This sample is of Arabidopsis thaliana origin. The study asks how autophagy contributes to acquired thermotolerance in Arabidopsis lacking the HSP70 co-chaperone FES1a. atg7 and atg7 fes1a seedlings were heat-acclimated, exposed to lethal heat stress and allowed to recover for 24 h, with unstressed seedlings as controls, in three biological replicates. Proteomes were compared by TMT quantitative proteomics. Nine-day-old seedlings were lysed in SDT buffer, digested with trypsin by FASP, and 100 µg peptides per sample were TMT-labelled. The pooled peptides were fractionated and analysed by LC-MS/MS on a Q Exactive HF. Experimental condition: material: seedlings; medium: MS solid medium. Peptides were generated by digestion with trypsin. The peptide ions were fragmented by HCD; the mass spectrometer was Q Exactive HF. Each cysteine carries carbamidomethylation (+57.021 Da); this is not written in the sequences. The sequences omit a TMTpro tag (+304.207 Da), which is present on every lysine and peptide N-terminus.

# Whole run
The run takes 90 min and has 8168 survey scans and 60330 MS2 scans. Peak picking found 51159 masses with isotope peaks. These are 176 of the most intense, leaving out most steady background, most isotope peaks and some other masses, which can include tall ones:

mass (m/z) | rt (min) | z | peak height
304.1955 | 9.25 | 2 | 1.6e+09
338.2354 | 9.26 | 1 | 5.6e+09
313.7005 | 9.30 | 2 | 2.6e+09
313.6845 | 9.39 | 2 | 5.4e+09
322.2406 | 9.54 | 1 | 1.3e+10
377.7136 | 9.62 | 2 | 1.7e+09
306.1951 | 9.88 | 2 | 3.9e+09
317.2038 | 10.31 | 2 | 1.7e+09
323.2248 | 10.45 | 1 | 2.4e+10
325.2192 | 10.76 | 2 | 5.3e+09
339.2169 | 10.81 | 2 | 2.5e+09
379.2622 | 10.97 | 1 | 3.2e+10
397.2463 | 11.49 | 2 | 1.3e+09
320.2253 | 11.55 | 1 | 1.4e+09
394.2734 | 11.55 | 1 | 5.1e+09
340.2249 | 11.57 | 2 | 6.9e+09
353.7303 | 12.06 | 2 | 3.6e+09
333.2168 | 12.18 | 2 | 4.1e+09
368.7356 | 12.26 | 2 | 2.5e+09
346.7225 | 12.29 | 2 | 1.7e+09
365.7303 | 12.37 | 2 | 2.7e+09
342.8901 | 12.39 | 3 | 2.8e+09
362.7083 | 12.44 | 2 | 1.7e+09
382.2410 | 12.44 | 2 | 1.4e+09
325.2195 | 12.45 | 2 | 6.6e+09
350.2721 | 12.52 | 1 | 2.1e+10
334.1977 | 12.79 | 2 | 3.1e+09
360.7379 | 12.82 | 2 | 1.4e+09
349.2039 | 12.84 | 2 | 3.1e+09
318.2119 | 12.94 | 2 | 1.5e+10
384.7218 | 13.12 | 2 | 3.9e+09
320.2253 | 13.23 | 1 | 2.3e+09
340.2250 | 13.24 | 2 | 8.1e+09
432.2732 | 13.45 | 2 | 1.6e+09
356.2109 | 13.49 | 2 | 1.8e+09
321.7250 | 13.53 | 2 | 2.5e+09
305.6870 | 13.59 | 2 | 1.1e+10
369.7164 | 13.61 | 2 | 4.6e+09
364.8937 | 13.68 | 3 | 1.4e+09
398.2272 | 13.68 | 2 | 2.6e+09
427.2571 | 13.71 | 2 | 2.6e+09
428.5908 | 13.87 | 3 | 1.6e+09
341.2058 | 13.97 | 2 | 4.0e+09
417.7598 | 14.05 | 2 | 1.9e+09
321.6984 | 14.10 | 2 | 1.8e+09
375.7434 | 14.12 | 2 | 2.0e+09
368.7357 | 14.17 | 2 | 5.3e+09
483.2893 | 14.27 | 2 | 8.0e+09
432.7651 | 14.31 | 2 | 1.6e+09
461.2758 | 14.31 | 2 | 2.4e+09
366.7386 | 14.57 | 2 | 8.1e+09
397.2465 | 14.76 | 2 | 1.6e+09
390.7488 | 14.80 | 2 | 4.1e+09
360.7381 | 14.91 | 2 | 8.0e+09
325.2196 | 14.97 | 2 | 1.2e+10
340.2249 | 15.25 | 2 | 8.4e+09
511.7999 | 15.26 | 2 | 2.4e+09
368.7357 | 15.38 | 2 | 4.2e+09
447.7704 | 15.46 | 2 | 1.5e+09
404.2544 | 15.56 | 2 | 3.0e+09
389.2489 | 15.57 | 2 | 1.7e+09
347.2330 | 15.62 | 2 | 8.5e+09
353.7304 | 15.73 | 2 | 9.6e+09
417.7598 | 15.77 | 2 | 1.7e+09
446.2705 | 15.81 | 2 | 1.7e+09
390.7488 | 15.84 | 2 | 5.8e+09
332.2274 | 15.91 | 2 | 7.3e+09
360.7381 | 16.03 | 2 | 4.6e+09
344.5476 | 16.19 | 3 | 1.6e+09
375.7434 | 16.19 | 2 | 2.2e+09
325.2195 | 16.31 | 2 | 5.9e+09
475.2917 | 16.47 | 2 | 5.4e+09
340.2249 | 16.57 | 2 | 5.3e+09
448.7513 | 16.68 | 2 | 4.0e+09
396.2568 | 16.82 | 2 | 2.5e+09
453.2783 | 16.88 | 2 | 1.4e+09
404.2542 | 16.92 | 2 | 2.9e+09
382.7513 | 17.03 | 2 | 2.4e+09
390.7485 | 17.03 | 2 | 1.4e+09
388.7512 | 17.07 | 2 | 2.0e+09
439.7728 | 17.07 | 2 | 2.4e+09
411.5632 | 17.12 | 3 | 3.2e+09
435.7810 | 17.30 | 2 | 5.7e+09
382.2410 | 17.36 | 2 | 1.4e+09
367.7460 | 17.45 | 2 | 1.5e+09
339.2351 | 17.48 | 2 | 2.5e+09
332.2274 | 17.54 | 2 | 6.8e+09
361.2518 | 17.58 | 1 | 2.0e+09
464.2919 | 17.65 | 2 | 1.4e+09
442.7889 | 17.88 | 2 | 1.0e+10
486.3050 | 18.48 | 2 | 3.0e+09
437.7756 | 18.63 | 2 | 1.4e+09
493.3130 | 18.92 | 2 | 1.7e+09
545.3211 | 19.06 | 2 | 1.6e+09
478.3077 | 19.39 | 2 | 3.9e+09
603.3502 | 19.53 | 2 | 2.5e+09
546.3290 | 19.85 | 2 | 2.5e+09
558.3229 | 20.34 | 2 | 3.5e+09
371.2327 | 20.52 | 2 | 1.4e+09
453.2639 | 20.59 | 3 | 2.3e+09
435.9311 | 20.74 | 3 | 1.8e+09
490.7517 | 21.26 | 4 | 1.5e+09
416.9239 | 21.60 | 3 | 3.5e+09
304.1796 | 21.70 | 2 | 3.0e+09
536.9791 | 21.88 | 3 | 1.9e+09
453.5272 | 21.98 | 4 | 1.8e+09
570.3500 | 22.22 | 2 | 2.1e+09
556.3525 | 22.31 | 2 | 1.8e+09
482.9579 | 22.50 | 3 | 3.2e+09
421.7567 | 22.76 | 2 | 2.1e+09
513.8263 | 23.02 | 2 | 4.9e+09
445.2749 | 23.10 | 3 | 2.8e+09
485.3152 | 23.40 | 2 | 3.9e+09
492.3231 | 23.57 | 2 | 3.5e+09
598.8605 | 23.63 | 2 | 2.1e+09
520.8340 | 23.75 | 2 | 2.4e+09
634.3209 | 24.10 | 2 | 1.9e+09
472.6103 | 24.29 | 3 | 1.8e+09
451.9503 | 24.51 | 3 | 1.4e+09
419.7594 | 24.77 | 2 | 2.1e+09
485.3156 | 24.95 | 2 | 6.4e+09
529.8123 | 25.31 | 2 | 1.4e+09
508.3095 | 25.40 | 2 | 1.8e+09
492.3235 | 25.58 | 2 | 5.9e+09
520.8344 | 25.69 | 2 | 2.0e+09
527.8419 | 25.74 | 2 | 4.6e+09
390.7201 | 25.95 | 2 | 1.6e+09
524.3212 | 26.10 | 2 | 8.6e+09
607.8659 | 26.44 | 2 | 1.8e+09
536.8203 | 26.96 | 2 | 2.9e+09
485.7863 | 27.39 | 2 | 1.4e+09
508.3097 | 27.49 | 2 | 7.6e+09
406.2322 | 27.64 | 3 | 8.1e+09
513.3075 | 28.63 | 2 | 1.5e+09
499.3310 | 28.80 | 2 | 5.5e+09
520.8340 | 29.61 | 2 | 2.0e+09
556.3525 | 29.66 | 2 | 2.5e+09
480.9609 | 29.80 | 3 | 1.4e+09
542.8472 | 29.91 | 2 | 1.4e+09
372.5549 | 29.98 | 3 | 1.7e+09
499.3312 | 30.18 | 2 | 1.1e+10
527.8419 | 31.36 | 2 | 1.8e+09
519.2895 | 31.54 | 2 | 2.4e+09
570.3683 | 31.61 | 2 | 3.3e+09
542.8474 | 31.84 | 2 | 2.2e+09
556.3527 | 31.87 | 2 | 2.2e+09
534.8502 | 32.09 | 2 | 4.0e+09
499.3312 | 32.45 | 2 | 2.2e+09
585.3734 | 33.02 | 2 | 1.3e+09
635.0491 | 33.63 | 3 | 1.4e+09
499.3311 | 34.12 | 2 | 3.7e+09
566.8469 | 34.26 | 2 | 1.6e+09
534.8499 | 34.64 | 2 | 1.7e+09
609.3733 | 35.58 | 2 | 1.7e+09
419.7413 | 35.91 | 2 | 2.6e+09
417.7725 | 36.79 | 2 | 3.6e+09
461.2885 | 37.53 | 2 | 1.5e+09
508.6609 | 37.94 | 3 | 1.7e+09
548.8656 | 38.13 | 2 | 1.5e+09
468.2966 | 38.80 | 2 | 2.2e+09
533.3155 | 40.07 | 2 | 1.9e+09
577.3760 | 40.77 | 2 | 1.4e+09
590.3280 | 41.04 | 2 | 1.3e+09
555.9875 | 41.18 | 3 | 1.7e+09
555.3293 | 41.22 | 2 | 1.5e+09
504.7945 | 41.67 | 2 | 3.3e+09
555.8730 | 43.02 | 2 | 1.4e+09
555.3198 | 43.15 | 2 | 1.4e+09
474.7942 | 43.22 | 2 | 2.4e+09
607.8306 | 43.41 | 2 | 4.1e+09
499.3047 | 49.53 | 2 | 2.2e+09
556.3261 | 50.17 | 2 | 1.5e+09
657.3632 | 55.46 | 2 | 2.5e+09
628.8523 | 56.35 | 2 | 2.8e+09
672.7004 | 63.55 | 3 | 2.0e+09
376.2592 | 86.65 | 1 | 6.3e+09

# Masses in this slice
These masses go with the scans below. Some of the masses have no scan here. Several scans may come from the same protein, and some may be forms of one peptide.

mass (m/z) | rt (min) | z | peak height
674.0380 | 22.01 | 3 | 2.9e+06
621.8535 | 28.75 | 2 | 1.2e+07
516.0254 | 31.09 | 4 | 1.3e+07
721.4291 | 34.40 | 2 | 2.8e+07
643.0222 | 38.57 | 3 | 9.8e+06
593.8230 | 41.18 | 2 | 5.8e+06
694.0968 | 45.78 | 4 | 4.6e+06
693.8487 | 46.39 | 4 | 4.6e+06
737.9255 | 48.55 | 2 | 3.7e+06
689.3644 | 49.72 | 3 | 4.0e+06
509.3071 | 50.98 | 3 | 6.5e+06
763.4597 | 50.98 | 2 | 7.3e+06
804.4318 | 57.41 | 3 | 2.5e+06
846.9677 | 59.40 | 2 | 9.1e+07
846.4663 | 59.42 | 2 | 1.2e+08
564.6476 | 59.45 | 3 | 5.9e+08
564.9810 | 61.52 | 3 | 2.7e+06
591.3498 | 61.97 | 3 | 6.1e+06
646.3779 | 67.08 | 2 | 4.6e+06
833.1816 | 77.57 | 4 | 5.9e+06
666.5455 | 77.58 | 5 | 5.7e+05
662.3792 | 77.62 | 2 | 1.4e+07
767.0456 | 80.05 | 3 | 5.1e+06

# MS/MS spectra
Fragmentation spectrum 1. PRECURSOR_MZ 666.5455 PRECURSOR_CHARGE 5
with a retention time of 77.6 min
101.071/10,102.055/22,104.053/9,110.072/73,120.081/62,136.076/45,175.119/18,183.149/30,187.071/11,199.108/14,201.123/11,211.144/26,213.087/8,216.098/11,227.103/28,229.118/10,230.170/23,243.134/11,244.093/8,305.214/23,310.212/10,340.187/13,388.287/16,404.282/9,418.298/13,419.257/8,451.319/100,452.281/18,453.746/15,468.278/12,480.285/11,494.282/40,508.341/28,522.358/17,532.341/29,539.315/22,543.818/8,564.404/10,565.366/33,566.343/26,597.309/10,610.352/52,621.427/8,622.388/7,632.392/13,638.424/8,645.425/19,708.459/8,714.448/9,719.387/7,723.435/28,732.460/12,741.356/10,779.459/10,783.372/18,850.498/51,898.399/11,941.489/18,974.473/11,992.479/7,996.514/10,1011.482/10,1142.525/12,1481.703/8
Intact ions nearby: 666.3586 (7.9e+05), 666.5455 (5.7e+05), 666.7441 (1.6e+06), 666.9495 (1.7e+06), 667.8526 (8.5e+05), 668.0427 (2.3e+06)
Best candidate: YAAISQDSGLVPIVEPEIMLDGEHGIDR - good, 90%
Source protein: Fructose-bisphosphate aldolase 1, chloroplastic (FBA1, Q9SJU4)
Ion assignments: y1 +R at 175.119; y5 at 597.309; y7 +GE at 783.372; y8 +D at 898.399; y9 +L at 1011.482; y10 +M at 1142.525; y13 +PEI at 1481.703; y13^2 at 741.356; b1 +Y at 468.278; b2 +A at 539.315; b3 +A at 610.352; b4 +I at 723.435; int. LVP at 310.212; int. PEI at 340.187; imm. Q at 101.071; imm. E at 102.055; imm. M at 104.053; imm. H at 110.072; imm. Y at 136.076; whole tag at 305.214
Likely also present: EVADADSLIASLGK, charge 3, m/z 666.38; its peaks: y1 at 451.319; y2 at 508.341; y3 at 621.427; y4 at 708.459; b4 at 719.387; b7 at 992.479

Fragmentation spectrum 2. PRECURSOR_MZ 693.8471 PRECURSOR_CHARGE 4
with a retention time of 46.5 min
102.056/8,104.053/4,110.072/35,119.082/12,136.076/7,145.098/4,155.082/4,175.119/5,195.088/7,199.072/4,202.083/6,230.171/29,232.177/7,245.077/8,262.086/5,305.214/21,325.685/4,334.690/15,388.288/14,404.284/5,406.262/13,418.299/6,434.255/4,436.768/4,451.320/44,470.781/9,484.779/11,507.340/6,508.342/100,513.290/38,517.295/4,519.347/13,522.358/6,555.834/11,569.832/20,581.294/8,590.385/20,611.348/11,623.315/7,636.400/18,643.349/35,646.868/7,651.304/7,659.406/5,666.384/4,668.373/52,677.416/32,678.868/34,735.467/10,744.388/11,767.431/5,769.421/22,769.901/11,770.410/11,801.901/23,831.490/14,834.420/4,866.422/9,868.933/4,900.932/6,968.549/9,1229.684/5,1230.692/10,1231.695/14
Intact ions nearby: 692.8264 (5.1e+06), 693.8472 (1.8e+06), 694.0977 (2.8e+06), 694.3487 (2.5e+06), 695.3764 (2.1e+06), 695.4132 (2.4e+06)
Best candidate: TIASPGHGIM[Oxidation]AMDESNATCGK - firm, 99%
Source protein: Fructose-bisphosphate aldolase 1, chloroplastic (FBA1, Q9SJU4)
Ion assignments: y1 +K at 451.320; y2 +G at 508.342; y3 +C at 668.373; y3^2 at 334.690; y4 +T at 769.421; b1 +T at 406.262; b2 +I at 519.347; b3 +A at 590.385; b4 +S at 677.416; b6 +PG at 831.490; b7 +H at 968.549; b7^2 at 484.779; b8^2 +G at 513.290; b9^2 +I at 569.832; b10^2 +M[Oxidation] at 643.349; b11^2 +A at 678.868; b12^2 +M at 744.388; b13^2 +D at 801.901; b14^2 +E at 866.422; b4-18 at 659.406; b15-18^2 at 900.932; int. PG at 155.082; int. GH at 195.088; int. SN at 202.083; int. DE at 245.077; int. TC at 262.086; imm. E at 102.056; imm. M at 104.053; imm. H at 110.072; whole tag at 305.214

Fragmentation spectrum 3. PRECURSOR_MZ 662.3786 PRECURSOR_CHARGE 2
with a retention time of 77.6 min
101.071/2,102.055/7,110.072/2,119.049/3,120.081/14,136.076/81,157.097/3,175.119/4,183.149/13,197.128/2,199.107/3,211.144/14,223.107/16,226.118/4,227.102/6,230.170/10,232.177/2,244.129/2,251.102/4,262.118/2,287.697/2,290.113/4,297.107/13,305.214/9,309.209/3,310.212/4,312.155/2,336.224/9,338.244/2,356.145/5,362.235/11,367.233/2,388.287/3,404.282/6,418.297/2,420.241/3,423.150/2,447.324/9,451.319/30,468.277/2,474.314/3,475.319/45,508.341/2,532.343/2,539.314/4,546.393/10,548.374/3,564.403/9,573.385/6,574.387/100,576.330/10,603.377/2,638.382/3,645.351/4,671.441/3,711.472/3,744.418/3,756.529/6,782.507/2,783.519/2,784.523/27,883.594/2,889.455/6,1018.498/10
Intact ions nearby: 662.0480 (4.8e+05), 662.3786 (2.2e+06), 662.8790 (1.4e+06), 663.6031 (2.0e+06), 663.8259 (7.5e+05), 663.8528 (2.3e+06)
Best candidate: GLVPLVGSYD - firm, 99%
Source protein: Fructose-bisphosphate aldolase 1, chloroplastic (FBA1, Q9SJU4)
Ion assignments: y2 +YD at 297.107; b1 +G at 362.235; b2 +L at 475.319; b3 +V at 574.387; b4 +P at 671.441; b5 +L at 784.523; b6 +V at 883.594; y4-18 at 423.150; a2 at 447.324; a3 at 546.393; a5 at 756.529; int. VG at 157.097; int. PL-28 at 183.149; int. VP at 197.128; int. PL at 211.144; int. SY-28 at 223.107; int. VGS-18 at 226.118; int. VGS at 244.129; int. SY at 251.102; int. LVP at 310.212; int. PLVG at 367.233; imm. Y at 136.076; whole tag at 305.214

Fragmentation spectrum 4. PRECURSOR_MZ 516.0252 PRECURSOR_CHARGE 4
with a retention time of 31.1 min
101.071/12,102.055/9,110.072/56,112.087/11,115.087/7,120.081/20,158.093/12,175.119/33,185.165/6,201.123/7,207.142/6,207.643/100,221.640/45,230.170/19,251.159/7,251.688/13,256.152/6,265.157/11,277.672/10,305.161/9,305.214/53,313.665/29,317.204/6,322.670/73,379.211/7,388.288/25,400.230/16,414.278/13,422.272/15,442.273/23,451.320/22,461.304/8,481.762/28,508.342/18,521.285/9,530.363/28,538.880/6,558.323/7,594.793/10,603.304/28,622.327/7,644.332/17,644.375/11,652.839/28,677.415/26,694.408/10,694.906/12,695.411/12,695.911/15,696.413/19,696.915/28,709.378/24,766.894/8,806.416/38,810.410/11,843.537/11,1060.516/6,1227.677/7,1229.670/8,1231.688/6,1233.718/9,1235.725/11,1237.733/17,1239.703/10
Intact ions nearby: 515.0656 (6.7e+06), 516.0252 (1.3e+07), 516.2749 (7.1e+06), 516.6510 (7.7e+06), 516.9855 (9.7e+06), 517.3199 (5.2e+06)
Best candidate: HSDLVQDRPSTAQFR - firm, 99%
Source protein: Patched family protein (ATNPC1-2, F4JTN1)
Ion assignments: y1 +R at 175.119; y4 +AQF at 521.285; y5 +T at 622.327; y7 +PS at 806.416; y8^2 +R at 481.762; y10^2 +QD at 603.304; y11^2 +V at 652.839; y12^2 +L at 709.378; y13^2 +D at 766.894; y14^2 +S at 810.410; b1 +H at 442.273; b1^2 at 221.640; b2^2 +S at 265.157; b3 +D at 644.332; b3^2 at 322.670; b4^2 +L at 379.211; y1-17 at 158.093; y2-17 at 305.161; y9-17 at 1060.516; y10-17^2 at 594.793; b2-18^2 at 256.152; b3-18^2 at 313.665; a1 at 414.278; imm. Q at 101.071; imm. H at 110.072; imm. R-17 at 112.087; imm. F at 120.081; whole tag at 305.214

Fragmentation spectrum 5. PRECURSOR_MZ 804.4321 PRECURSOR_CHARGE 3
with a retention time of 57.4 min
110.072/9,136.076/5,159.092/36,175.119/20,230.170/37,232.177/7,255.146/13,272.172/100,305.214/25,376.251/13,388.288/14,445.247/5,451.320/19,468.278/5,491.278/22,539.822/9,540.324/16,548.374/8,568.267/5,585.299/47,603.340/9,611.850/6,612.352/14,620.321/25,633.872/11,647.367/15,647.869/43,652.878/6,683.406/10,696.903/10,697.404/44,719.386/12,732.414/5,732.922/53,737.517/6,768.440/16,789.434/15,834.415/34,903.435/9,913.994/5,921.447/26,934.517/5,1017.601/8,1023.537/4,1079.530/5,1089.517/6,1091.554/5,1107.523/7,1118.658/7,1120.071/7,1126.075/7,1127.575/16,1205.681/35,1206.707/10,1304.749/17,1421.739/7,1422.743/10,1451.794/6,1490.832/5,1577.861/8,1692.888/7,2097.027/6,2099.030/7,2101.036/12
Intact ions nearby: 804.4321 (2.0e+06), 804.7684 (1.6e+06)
Best candidate: ADEVDSWVSTKPSEPR - firm, 99%
Source protein: Eukaryotic translation initiation factor 4B3 (EIF4B3, Q9SZP8)
Ion assignments: y1 +R at 175.119; y2 +P at 272.172; y5 +PSE at 585.299; y6 +K at 1017.601; y7 +T at 1118.658; y8 +S at 1205.681; y8^2 at 603.340; y9 +V at 1304.749; y9^2 at 652.878; y10 +W at 1490.832; y11 +S at 1577.861; y11^2 at 789.434; y12 +D at 1692.888; b1 +A at 376.251; b2 +D at 491.278; b3 +E at 620.321; b4 +V at 719.386; b5 +D at 834.415; b6 +S at 921.447; b7 +W at 1107.523; b11^2 at 913.994; y2-17 at 255.146; y5-17 at 568.267; b6-18 at 903.435; b7-18 at 1089.517; a7 at 1079.530; imm. W at 159.092; whole tag at 305.214

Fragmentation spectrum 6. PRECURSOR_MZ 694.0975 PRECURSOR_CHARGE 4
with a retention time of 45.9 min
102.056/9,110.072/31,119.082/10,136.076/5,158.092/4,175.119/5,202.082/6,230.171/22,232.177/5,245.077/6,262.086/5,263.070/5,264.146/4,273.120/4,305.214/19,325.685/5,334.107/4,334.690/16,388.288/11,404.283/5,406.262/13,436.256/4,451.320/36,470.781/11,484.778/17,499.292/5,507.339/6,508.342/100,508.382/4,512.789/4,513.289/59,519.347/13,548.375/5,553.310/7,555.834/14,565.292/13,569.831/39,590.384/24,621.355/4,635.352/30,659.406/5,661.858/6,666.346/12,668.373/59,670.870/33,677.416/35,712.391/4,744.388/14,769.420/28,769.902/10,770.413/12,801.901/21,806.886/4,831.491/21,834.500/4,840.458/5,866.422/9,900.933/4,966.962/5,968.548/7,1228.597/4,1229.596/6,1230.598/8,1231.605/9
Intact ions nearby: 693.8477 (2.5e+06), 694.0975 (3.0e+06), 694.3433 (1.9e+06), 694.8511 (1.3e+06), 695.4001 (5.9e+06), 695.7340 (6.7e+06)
Best candidate: TIASPGHGIMAM[Oxidation]DESNATCGK isolated at M+1 - firm, 98%
Source protein: Fructose-bisphosphate aldolase 1, chloroplastic (FBA1, Q9SJU4)
Ion assignments: y1 +K at 451.320; y2 +G at 508.342; y3 +C at 668.373; y3^2 at 334.690; y4 +T at 769.420; y5 +A at 840.458; b1 +T at 406.262; b2 +I at 519.347; b3 +A at 590.384; b4 +S at 677.416; b6 +PG at 831.491; b7 +H at 968.548; b7^2 at 484.778; b8^2 +G at 513.289; b9^2 +I at 569.831; b10^2 +M at 635.352; b11^2 +A at 670.870; b12^2 +M[Oxidation] at 744.388; b13^2 +D at 801.901; b14^2 +E at 866.422; b16^2 +SN at 966.962; b4-18 at 659.406; b15-18^2 at 900.933; int. SN at 202.082; int. DE at 245.077; int. TC at 262.086; int. M[Oxidation]D at 263.070; int. SNA at 273.120; int. AM[Oxidation]D at 334.107; imm. E at 102.056; imm. H at 110.072; whole tag at 305.214

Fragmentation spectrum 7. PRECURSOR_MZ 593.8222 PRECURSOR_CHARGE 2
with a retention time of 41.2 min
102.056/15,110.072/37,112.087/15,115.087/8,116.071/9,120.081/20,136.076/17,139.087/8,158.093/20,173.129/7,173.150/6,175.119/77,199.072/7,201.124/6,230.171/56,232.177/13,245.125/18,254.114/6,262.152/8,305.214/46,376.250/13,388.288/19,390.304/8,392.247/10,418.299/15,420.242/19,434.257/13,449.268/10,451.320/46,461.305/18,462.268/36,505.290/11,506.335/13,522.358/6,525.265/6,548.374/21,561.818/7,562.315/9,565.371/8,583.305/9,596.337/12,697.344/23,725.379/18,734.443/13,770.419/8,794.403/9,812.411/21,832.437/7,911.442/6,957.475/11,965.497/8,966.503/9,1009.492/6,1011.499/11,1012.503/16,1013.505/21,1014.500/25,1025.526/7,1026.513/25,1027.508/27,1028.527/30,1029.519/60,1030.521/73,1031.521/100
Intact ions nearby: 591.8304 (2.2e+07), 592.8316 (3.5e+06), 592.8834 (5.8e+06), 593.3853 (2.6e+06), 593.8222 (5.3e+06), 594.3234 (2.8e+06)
Best candidate: GSFESLSR - firm, 99%
Source protein: Eukaryotic translation initiation factor 4B3 (EIF4B3, Q9SZP8)
Ion assignments: y1 +R at 175.119; y2 +S at 262.152; y4 +SL at 462.268; b2 +GS at 449.268; b3 +F at 596.337; b4 +E at 725.379; b5 +S at 812.411; y1-17 at 158.093; y2-17 at 245.125; b5-18 at 794.403; imm. E at 102.056; imm. R-17 at 112.087; imm. F at 120.081; whole tag at 305.214

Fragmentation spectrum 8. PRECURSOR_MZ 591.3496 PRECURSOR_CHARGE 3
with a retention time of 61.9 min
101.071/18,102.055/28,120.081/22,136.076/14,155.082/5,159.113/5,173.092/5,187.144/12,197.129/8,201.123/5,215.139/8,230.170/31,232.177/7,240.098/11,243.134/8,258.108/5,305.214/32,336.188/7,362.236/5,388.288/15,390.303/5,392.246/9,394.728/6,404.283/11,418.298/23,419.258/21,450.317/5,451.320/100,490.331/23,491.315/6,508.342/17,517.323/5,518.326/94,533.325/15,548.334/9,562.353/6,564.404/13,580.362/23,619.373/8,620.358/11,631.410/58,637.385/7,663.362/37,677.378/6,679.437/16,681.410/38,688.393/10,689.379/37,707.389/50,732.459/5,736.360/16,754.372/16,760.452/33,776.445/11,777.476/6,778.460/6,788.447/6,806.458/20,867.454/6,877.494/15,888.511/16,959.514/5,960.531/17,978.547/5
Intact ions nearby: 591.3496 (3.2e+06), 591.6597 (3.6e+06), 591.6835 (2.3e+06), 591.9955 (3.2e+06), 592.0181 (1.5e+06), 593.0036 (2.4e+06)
Best candidate: LDSSVATITEK - firm, 99%
Source protein: Transmembrane protein (AN1_LOCUS8913, A0A654EX54)
Ion assignments: y1 +K at 451.320; y2 +E at 580.362; y3 +T at 681.410; b1 +L at 418.298; b2 +D at 533.325; b3 +S at 620.358; b4 +S at 707.389; b5 +V at 806.458; b6 +A at 877.494; b7 +T at 978.547; y2-18 at 562.353; b4-18 at 689.379; b5-18 at 788.447; b7-18 at 960.531; a1 at 390.303; a5 at 778.460; imm. E at 102.055; whole tag at 305.214

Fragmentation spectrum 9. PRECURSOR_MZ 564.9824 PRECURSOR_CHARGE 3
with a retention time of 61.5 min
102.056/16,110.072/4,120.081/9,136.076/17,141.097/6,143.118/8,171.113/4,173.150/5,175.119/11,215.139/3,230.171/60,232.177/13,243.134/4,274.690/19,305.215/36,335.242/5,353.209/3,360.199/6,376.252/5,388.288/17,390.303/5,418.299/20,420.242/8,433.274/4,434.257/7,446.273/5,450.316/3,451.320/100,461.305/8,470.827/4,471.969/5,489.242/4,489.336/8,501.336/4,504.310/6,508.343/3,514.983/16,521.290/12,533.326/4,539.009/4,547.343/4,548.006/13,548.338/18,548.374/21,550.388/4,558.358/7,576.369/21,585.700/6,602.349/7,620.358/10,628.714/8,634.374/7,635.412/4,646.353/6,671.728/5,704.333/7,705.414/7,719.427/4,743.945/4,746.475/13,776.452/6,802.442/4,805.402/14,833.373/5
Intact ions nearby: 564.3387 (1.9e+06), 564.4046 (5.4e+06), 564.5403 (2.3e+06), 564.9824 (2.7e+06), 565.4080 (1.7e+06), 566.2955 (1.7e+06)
Best candidate: LASIGLENTEANR isolated at M+1 - firm, 99%
Source protein: Fructose-bisphosphate aldolase 1, chloroplastic (FBA1, Q9SJU4)
Ion assignments: y1 +R at 175.119; y3 +AN at 360.199; y4 +E at 489.242; y6 +NT at 704.333; y7 +E at 833.373; b1 +L at 418.299; b2 +A at 489.336; b3 +S at 576.369; b5 +IG at 746.475; b3-18 at 558.358; a1 at 390.303; a3 at 548.374; imm. E at 102.056; whole tag at 305.215

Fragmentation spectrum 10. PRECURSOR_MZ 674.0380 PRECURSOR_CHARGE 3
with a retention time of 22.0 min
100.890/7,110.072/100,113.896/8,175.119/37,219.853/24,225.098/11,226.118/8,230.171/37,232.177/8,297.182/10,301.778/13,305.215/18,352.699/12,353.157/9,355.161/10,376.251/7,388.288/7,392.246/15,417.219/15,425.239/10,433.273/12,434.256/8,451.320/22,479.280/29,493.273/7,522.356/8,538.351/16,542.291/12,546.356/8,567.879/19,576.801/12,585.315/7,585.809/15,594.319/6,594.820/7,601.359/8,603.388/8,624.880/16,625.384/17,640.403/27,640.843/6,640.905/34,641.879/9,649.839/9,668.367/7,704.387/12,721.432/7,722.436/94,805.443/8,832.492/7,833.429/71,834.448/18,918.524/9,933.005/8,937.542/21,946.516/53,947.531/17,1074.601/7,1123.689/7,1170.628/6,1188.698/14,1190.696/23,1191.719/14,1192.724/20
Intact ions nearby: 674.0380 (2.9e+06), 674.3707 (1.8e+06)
Best candidate: SSPQEIHSQPSSK - firm, 99%
Source protein: Double-stranded RNA-binding protein 4 (DBR4, Q8H1D4)
Ion assignments: y1 +K at 451.320; y2 +S at 538.351; y3 +S at 625.384; y4 +P at 722.436; y6 +SQ at 937.542; y7 +H at 1074.601; b1 +S at 392.246; b2 +S at 479.280; b4 +PQ at 704.387; b5 +E at 833.429; b6 +I at 946.516; b7^2 +H at 542.291; b8 +S at 1170.628; b8^2 at 585.809; b9^2 +Q at 649.839; y5-18 at 832.492; b8-18^2 at 576.801; b9-18^2 at 640.843; a6 at 918.524; p-17^3 at 668.367; int. HS at 225.098; int. PQ at 226.118; int. HSQ at 353.157; int. PQE at 355.161; imm. H at 110.072; whole tag at 305.215

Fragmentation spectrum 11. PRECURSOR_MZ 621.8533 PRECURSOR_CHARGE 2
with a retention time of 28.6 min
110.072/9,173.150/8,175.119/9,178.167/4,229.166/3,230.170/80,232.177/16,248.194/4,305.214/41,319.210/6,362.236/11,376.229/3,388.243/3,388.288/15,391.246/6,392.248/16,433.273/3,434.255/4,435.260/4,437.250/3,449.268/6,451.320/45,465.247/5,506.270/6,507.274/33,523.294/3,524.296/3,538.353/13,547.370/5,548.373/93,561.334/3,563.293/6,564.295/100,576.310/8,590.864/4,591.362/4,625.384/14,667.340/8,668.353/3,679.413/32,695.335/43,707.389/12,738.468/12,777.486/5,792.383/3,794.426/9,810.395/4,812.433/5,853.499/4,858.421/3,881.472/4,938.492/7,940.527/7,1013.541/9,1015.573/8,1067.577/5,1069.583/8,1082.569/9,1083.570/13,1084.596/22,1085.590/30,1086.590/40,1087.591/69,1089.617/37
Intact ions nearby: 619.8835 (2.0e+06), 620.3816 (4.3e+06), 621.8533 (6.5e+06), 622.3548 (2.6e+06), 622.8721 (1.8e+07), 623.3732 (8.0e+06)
Best candidate: no reliable match

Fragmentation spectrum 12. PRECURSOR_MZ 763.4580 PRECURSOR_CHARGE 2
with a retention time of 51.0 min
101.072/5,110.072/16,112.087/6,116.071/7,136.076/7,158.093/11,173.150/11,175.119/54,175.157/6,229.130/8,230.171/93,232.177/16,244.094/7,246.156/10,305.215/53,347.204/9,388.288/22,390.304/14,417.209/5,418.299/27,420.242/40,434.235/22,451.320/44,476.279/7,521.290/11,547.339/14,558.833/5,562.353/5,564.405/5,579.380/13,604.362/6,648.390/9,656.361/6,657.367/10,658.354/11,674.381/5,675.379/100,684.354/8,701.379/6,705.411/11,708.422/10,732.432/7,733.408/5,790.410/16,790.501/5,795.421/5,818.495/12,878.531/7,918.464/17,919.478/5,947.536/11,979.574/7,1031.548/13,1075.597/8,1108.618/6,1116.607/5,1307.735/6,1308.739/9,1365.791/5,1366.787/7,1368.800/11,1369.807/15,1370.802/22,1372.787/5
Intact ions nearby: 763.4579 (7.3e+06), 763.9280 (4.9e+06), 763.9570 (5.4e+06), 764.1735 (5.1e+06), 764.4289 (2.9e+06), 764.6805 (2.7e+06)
Best candidate: LETGLEQK - firm, 99%
Source protein: Patched family protein (ATNPC1-2, F4JTN1)
Ion assignments: y1 +K at 451.320; y2 +Q at 579.380; y3 +E at 708.422; y5 +GL at 878.531; y6 +T at 979.574; y7 +E at 1108.618; b1 +L at 418.299; b2 +E at 547.339; b3 +T at 648.390; b4 +G at 705.411; b5 +L at 818.495; b6 +E at 947.536; b7 +Q at 1075.597; y2-17 at 562.353; a1 at 390.304; a5 at 790.501; imm. Q at 101.072; whole tag at 305.215

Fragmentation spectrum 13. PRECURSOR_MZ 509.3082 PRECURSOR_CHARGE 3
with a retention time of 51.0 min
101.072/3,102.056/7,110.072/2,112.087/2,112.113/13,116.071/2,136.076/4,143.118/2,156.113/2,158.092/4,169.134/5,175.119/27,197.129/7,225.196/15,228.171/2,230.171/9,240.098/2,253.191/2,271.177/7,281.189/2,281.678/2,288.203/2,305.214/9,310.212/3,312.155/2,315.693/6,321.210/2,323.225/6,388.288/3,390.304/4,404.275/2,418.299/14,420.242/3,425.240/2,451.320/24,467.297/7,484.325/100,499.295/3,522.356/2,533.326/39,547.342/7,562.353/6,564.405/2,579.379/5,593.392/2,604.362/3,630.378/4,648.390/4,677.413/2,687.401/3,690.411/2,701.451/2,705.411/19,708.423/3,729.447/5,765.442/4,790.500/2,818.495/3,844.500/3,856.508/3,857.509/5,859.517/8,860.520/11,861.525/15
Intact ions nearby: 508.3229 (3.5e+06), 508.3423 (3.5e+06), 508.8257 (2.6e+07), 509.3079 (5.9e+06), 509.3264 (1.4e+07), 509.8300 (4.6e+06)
The same neutral mass as scan 12, in a different charge state and at about the same time. The peaks in common include scan 12's b1, b2, b3, b4, b5, y1, y2 and y3.
Best candidate: LETGLEQK - firm, 99%
Source protein: Patched family protein (ATNPC1-2, F4JTN1)
Ion assignments: y1 +K at 451.320; y2 +Q at 579.379; y3 +E at 708.423; b1 +L at 418.299; b2 +E at 547.342; b3 +T at 648.390; b4 +G at 705.411; b5 +L at 818.495; y2-17 at 562.353; y2-17^2 at 281.678; y3-18 at 690.411; y5-18 at 860.520; b3-18 at 630.378; b4-18 at 687.401; a1 at 390.304; a4 at 677.413; a5 at 790.500; imm. Q at 101.072; imm. E at 102.056; whole tag at 305.214

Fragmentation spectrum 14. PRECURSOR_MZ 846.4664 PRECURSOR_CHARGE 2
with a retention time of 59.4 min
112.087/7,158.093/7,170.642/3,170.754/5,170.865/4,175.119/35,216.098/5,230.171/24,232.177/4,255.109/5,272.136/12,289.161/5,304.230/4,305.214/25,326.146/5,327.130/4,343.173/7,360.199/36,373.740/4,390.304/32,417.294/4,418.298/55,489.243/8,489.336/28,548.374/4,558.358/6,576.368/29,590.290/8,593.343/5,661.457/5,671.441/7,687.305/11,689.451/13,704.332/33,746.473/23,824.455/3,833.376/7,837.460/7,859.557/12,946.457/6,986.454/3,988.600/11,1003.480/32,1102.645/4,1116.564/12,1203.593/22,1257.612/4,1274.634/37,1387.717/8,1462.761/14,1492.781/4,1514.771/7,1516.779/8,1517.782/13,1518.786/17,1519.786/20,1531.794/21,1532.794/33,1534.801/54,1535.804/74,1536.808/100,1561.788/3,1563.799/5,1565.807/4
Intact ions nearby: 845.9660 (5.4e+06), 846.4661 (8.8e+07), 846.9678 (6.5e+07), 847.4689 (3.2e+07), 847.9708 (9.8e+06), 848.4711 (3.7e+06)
Best candidate: LASIGLENTEANR - firm, 99%
Source protein: Fructose-bisphosphate aldolase 1, chloroplastic (FBA1, Q9SJU4)
Ion assignments: y1 +R at 175.119; y2 +N at 289.161; y3 +A at 360.199; y4 +E at 489.243; y5 +T at 590.290; y6 +N at 704.332; y7 +E at 833.376; y8 +L at 946.457; y9 +G at 1003.480; y10 +I at 1116.564; y11 +S at 1203.593; y12 +A at 1274.634; b1 +L at 418.298; b2 +A at 489.336; b3 +S at 576.368; b4 +I at 689.451; b5 +G at 746.473; b6 +L at 859.557; b7 +E at 988.600; b8 +N at 1102.645; y1-17 at 158.093; y2-17 at 272.136; y3-17 at 343.173; y6-17 at 687.305; y9-17 at 986.454; y12-17 at 1257.612; b3-18 at 558.358; b4-18 at 671.441; a1 at 390.304; a3 at 548.374; a4 at 661.457; p-18^2 at 837.460; int. NT at 216.098; imm. R-17 at 112.087; whole tag at 305.214

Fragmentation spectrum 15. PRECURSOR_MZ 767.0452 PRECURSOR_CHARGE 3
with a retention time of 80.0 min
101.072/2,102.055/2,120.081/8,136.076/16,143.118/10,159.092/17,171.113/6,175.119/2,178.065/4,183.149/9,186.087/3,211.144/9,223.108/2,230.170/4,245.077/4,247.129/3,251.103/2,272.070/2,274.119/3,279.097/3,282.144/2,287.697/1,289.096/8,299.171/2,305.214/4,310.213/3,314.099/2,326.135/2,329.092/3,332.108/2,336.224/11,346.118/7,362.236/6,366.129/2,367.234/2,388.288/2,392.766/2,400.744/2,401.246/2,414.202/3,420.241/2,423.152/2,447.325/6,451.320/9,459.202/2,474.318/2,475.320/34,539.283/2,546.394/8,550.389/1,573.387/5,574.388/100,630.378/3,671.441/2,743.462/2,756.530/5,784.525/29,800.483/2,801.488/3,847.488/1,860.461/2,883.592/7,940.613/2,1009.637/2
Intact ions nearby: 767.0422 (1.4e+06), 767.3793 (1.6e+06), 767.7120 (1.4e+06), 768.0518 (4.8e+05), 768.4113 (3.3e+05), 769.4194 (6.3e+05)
Compared with scan 3, this peptide measures about 975.37 Da heavier. The peaks in common include that scan's b1, b2, b3, b4, b5 and b6.
Best candidate: GLVPLVGSYDESWCQGLD - good, 90%
Source protein: Fructose-bisphosphate aldolase 1, chloroplastic (FBA1, Q9SJU4)
Ion assignments: y2 +LD at 247.129; b1 +G at 362.236; b2 +L at 475.320; b3 +V at 574.388; b4 +P at 671.441; b5 +L at 784.525; b6 +V at 883.592; b7 +G at 940.613; y4-18 at 414.202; b8-18 at 1009.637; a2 at 447.325; a3 at 546.394; a5 at 756.530; int. GL-28 at 143.118; int. GL at 171.113; int. PL-28 at 183.149; int. QG at 186.087; int. PL at 211.144; int. SY-28 at 223.108; int. DE at 245.077; int. SY at 251.103; int. SW at 274.119; int. YD at 279.097; int. CQ at 289.096; int. QGL at 299.171; int. LVP at 310.213; int. DES-18 at 314.099; int. DES at 332.108; int. CQG at 346.118; int. SYD at 366.129; int. PLVG at 367.234; int. GSYD at 423.152; int. CQGL at 459.202; imm. Q at 101.072; imm. E at 102.055; imm. Y at 136.076; imm. W at 159.092; whole tag at 305.214

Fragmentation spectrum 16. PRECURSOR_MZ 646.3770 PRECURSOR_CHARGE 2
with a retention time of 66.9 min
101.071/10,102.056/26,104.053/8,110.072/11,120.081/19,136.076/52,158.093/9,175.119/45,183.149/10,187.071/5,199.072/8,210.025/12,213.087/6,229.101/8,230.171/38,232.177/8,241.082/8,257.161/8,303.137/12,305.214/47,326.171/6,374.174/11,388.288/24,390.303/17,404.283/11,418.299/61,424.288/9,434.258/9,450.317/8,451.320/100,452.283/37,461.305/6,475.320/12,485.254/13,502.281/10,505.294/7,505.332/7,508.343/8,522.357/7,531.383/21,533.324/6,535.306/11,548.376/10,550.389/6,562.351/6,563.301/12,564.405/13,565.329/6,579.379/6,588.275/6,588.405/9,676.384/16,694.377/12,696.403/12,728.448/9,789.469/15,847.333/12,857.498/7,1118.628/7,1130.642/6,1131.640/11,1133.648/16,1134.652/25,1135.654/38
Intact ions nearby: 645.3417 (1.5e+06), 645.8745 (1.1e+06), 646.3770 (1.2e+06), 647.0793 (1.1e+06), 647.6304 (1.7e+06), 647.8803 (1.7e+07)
Best candidate: EELLPMVR isolated at M+1 - firm, 98%
Source protein: Patched family protein (ATNPC1-2, F4JTN1)
Ion assignments: y1 +R at 175.119; y4 +PMV at 502.281; y6 +LL at 728.448; y7 +E at 857.498; b1 +E at 434.258; b2 +E at 563.301; b3 +L at 676.384; b4 +L at 789.469; y1-17 at 158.093; y2-17 at 257.161; y4-17 at 485.254; a2 at 535.306; imm. E at 102.056; imm. M at 104.053; whole tag at 305.214

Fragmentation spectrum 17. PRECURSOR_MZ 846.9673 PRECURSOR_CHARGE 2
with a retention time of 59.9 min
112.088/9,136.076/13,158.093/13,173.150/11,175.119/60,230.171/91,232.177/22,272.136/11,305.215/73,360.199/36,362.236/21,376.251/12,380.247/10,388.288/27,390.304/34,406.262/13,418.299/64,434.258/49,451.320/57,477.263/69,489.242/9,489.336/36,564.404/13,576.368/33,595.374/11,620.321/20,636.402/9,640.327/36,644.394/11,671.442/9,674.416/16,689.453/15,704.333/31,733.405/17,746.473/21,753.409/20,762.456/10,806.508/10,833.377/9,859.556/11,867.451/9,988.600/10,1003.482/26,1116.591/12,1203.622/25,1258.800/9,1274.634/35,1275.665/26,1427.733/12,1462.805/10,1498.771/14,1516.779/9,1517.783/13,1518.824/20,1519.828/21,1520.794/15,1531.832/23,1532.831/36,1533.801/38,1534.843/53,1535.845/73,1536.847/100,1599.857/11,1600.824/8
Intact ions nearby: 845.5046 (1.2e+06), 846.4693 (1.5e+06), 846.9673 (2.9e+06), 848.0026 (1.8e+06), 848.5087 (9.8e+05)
Best candidate: LASIGLENTEANR isolated at M+1 - firm, 99%
Source protein: Fructose-bisphosphate aldolase 1, chloroplastic (FBA1, Q9SJU4)
Ion assignments: y1 +R at 175.119; y3 +AN at 360.199; y4 +E at 489.242; y6 +NT at 704.333; y7 +E at 833.377; y9 +GL at 1003.482; y12 +ASI at 1274.634; b1 +L at 418.299; b2 +A at 489.336; b3 +S at 576.368; b4 +I at 689.453; b5 +G at 746.473; b6 +L at 859.556; b7 +E at 988.600; y1-17 at 158.093; y2-17 at 272.136; b4-18 at 671.442; a1 at 390.304; imm. R-17 at 112.088; whole tag at 305.215

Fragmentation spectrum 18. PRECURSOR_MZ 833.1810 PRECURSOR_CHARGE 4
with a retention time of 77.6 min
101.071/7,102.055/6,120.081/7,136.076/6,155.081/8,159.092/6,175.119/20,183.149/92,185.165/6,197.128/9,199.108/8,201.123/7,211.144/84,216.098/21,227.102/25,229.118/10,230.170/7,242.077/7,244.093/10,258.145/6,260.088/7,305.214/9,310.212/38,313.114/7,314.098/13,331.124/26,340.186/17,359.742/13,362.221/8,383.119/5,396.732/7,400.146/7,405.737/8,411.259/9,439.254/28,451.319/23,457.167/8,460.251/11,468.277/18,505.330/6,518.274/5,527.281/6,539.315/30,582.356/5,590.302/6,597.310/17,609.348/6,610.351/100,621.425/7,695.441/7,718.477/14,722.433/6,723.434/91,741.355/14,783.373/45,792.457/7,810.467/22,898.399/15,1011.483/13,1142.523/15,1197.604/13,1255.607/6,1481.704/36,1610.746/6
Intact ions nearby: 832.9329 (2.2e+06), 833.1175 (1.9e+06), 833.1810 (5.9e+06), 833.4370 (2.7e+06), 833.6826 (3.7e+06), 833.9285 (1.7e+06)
Best candidate: YAAISQDSGLVPIVEPEIMLDGEHGIDR isolated at M+1 - firm, 99%
Source protein: Fructose-bisphosphate aldolase 1, chloroplastic (FBA1, Q9SJU4)
Ion assignments: y1 +R at 175.119; y4 +GID at 460.251; y5 +H at 597.310; y7 +GE at 783.373; y8 +D at 898.399; y9 +L at 1011.483; y10 +M at 1142.523; y11 +I at 1255.607; y13 +PE at 1481.704; y13^2 at 741.355; y14 +E at 1610.746; b1 +Y at 468.277; b2 +A at 539.315; b3 +A at 610.351; b4 +I at 723.434; b5 +S at 810.467; b9 at 1197.604; b5-18 at 792.457; a3 at 582.356; a4 at 695.441; int. PI-28 at 183.149; int. VP at 197.128; int. EP-28 at 199.108; int. IS at 201.123; int. PI at 211.144; int. SQ at 216.098; int. EP at 227.102; int. VE at 229.118; int. DSG-18 at 242.077; int. QD at 244.093; int. SGL at 258.145; int. DSG at 260.088; int. LVP at 310.212; int. SQD-18 at 313.114; int. SQD at 331.124; int. PEI at 340.186; int. PIVE at 439.254; imm. Q at 101.071; imm. E at 102.055; imm. Y at 136.076; whole tag at 305.214

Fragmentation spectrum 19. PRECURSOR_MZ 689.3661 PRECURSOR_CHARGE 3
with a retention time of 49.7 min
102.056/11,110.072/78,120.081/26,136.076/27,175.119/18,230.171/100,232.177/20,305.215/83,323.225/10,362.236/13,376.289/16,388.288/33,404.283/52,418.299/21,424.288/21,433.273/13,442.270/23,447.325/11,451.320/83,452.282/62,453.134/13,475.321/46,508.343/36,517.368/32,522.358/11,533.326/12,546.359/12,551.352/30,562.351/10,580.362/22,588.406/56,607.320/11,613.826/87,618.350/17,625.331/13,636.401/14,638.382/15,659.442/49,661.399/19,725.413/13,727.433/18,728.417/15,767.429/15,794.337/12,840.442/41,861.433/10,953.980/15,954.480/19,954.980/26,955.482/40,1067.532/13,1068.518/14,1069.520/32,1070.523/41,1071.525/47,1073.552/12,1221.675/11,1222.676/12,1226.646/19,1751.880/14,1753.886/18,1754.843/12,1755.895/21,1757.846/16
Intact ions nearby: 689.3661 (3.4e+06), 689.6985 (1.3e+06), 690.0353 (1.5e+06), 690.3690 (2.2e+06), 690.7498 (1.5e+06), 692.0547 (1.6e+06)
Best candidate: FVSSN[Deamidated]GGGGDRFEK - firm, 99%
Source protein: Eukaryotic translation initiation factor 4B3 (EIF4B3, Q9SZP8)
Ion assignments: y1 +K at 451.320; y2 +E at 580.362; y3 +F at 727.433; y4^2 +R at 442.270; y9 at 1226.646; y9^2 at 613.826; b1 +F at 452.282; b2 +V at 551.352; b3 +S at 638.382; b4 +S at 725.413; b5 +N[Deamidated] at 840.442; b7 +GG at 954.480; b9 +GG at 1068.518; y2-18 at 562.351; a1 at 424.288; imm. E at 102.056; imm. F at 120.081; whole tag at 305.215

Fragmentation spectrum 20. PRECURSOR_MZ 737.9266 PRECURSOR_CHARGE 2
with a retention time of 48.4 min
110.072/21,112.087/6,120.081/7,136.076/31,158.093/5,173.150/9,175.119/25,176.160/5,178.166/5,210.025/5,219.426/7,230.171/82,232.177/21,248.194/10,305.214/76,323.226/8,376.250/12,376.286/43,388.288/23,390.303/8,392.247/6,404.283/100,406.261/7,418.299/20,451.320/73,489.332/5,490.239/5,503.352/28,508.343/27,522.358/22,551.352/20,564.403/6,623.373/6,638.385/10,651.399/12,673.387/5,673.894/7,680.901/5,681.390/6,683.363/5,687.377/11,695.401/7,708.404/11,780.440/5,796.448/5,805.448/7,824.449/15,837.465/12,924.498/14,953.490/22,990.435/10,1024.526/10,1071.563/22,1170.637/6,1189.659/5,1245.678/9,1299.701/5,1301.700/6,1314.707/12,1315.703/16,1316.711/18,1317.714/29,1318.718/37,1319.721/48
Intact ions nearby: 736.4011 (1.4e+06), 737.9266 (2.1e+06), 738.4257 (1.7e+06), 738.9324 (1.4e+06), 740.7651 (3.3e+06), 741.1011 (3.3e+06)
Best candidate: VFSGEEAK - firm, 99%
Source protein: Double-stranded RNA-binding protein 4 (DBR4, Q8H1D4)
Ion assignments: y1 +K at 451.320; y2 +A at 522.358; y3 +E at 651.399; y4 +E at 780.440; y5 +G at 837.465; y6 +S at 924.498; y7 +F at 1071.563; b1 +V at 404.283; b2 +F at 551.352; b3 +S at 638.385; b4 +G at 695.401; b5 +E at 824.449; b6 +E at 953.490; b7 +A at 1024.526; a1 at 376.286; a5 at 796.448; imm. F at 120.081; whole tag at 305.214

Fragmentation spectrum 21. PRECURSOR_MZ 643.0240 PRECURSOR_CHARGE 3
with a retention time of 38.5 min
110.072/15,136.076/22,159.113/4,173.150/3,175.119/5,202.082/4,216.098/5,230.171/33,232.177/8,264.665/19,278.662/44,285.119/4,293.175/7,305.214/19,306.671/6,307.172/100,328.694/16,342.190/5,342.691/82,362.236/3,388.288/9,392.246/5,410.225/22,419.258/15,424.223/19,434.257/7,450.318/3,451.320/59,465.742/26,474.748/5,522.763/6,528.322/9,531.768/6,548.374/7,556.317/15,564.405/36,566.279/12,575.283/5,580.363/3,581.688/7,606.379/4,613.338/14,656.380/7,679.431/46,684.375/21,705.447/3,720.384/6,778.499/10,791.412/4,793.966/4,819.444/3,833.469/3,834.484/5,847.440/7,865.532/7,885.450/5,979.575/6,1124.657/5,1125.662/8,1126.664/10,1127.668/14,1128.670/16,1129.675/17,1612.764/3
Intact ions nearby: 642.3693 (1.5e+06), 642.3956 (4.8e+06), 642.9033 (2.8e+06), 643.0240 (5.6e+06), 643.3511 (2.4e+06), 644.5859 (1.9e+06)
Best candidate: GGHGAYTNSVDLK - firm, 99%
Source protein: Patched family protein (ATNPC1-2, F4JTN1)
Ion assignments: y1 +K at 451.320; y2 +L at 564.405; y3 +D at 679.431; y4 +V at 778.499; y5 +S at 865.532; y6 +N at 979.575; b1 +G at 362.236; b2 +G at 419.258; b3 +H at 556.317; b3^2 at 278.662; b4 +G at 613.338; b4^2 at 307.172; b5 +A at 684.375; b5^2 at 342.691; b6 +Y at 847.440; b6^2 at 424.223; b7^2 +T at 474.748; b8^2 +N at 531.768; b9^2 +S at 575.283; b7-18^2 at 465.742; b8-18^2 at 522.763; b9-18^2 at 566.279; a3 at 528.322; a5 at 656.380; a6 at 819.444; int. NS at 202.082; int. TN at 216.098; imm. H at 110.072; imm. Y at 136.076; whole tag at 305.214

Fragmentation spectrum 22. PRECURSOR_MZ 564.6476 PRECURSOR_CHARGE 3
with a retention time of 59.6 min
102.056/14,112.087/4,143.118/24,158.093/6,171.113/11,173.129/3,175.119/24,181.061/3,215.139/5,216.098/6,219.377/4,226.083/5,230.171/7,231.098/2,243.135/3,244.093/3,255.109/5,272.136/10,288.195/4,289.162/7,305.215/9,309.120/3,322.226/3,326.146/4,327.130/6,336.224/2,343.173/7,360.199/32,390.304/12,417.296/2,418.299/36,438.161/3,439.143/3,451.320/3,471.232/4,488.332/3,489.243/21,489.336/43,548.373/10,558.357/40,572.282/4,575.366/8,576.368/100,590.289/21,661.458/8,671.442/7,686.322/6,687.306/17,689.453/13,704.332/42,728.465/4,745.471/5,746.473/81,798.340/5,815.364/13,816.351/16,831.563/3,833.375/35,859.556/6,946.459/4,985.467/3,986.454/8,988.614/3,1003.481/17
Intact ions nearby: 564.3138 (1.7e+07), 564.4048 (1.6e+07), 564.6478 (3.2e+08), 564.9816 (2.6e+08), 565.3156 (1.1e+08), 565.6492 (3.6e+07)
Same neutral mass as scan 14, in a different charge state and at about the same time. The peaks in common include scan 14's y2, y3, y4, y5, y6, y7, y8 and y9.
Best candidate: LASIGLENTEANR - firm, 99%
Source protein: Fructose-bisphosphate aldolase 1, chloroplastic (FBA1, Q9SJU4)
Ion assignments: y1 +R at 175.119; y2 +N at 289.162; y3 +A at 360.199; y4 +E at 489.243; y5 +T at 590.289; y6 +N at 704.332; y7 +E at 833.375; y8 +L at 946.459; y9 +G at 1003.481; b1 +L at 418.299; b2 +A at 489.336; b3 +S at 576.368; b4 +I at 689.453; b5 +G at 746.473; b6 +L at 859.556; y1-17 at 158.093; y2-17 at 272.136; y3-17 at 343.173; y4-18 at 471.232; y5-18 at 572.282; y6-18 at 686.322; y6-17 at 687.306; y7-18 at 815.364; y7-17 at 816.351; y9-18 at 985.467; y9-17 at 986.454; b3-18 at 558.357; b4-18 at 671.442; b5-18 at 728.465; a1 at 390.304; a3 at 548.373; a4 at 661.458; a6 at 831.563; int. IG-28 at 143.118; int. IG at 171.113; int. LE-28 at 215.139; int. NT at 216.098; int. EN-18 at 226.083; int. TE at 231.098; int. LE at 243.135; int. EN at 244.093; imm. E at 102.056; imm. R-17 at 112.087; whole tag at 305.215

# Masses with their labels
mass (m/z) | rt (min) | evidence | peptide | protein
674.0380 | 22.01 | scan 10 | SSPQEIHSQPSSK | DBR4
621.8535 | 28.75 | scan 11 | no label | -
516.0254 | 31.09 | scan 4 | HSDLVQDRPSTAQFR | ATNPC1-2
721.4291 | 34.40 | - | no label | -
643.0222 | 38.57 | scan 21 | GGHGAYTNSVDLK | ATNPC1-2
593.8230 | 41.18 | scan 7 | GSFESLSR | EIF4B3
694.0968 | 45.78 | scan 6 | TIASPGHGIMAM[Oxidation]DESNATCGK isolated at M+1 | FBA1
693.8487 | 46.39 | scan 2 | TIASPGHGIM[Oxidation]AMDESNATCGK | FBA1
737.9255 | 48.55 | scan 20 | VFSGEEAK | DBR4
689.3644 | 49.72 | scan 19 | FVSSN[Deamidated]GGGGDRFEK | EIF4B3
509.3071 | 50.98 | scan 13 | LETGLEQK | ATNPC1-2
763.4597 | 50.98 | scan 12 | LETGLEQK | ATNPC1-2
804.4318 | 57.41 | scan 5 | ADEVDSWVSTKPSEPR | EIF4B3
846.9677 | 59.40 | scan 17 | LASIGLENTEANR isolated at M+1 | FBA1
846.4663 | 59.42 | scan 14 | LASIGLENTEANR | FBA1
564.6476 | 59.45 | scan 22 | LASIGLENTEANR | FBA1
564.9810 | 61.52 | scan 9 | LASIGLENTEANR isolated at M+1 | FBA1
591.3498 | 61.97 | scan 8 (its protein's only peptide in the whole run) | LDSSVATITEK | Transmembrane protein (A0A654EX54) (rests on one peptide)
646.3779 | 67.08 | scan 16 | EELLPMVR isolated at M+1 | ATNPC1-2
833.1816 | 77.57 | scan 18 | YAAISQDSGLVPIVEPEIMLDGEHGIDR isolated at M+1 | FBA1
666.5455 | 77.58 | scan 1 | YAAISQDSGLVPIVEPEIMLDGEHGIDR | FBA1
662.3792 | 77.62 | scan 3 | GLVPLVGSYD | FBA1
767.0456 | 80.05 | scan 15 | GLVPLVGSYDESWCQGLD | FBA1

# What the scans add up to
- Scans 1, 2, 3, 6, 9, 14, 15, 17, 18 and 22: 5 peptides of Fructose-bisphosphate aldolase 1, chloroplastic (FBA1, Q9SJU4). These scans cover residues 62-82, 84-96, 151-168 and 212-239 of its 399 residues.
- Scans 4, 12, 13, 16 and 21: 4 peptides of Patched family protein (ATNPC1-2, F4JTN1). These scans cover residues 601-608, 870-877, 1012-1026 and 1044-1056 of its 1297 residues.
- Scans 5, 7 and 19: 3 peptides of Eukaryotic translation initiation factor 4B3 (EIF4B3, Q9SZP8). These scans cover residues 201-216, 218-231 and 233-240 of its 452 residues.
- Scans 10 and 20: 2 peptides of Double-stranded RNA-binding protein 4 (DBR4, Q8H1D4). These scans cover residues 124-131 and 175-187 of its 355 residues.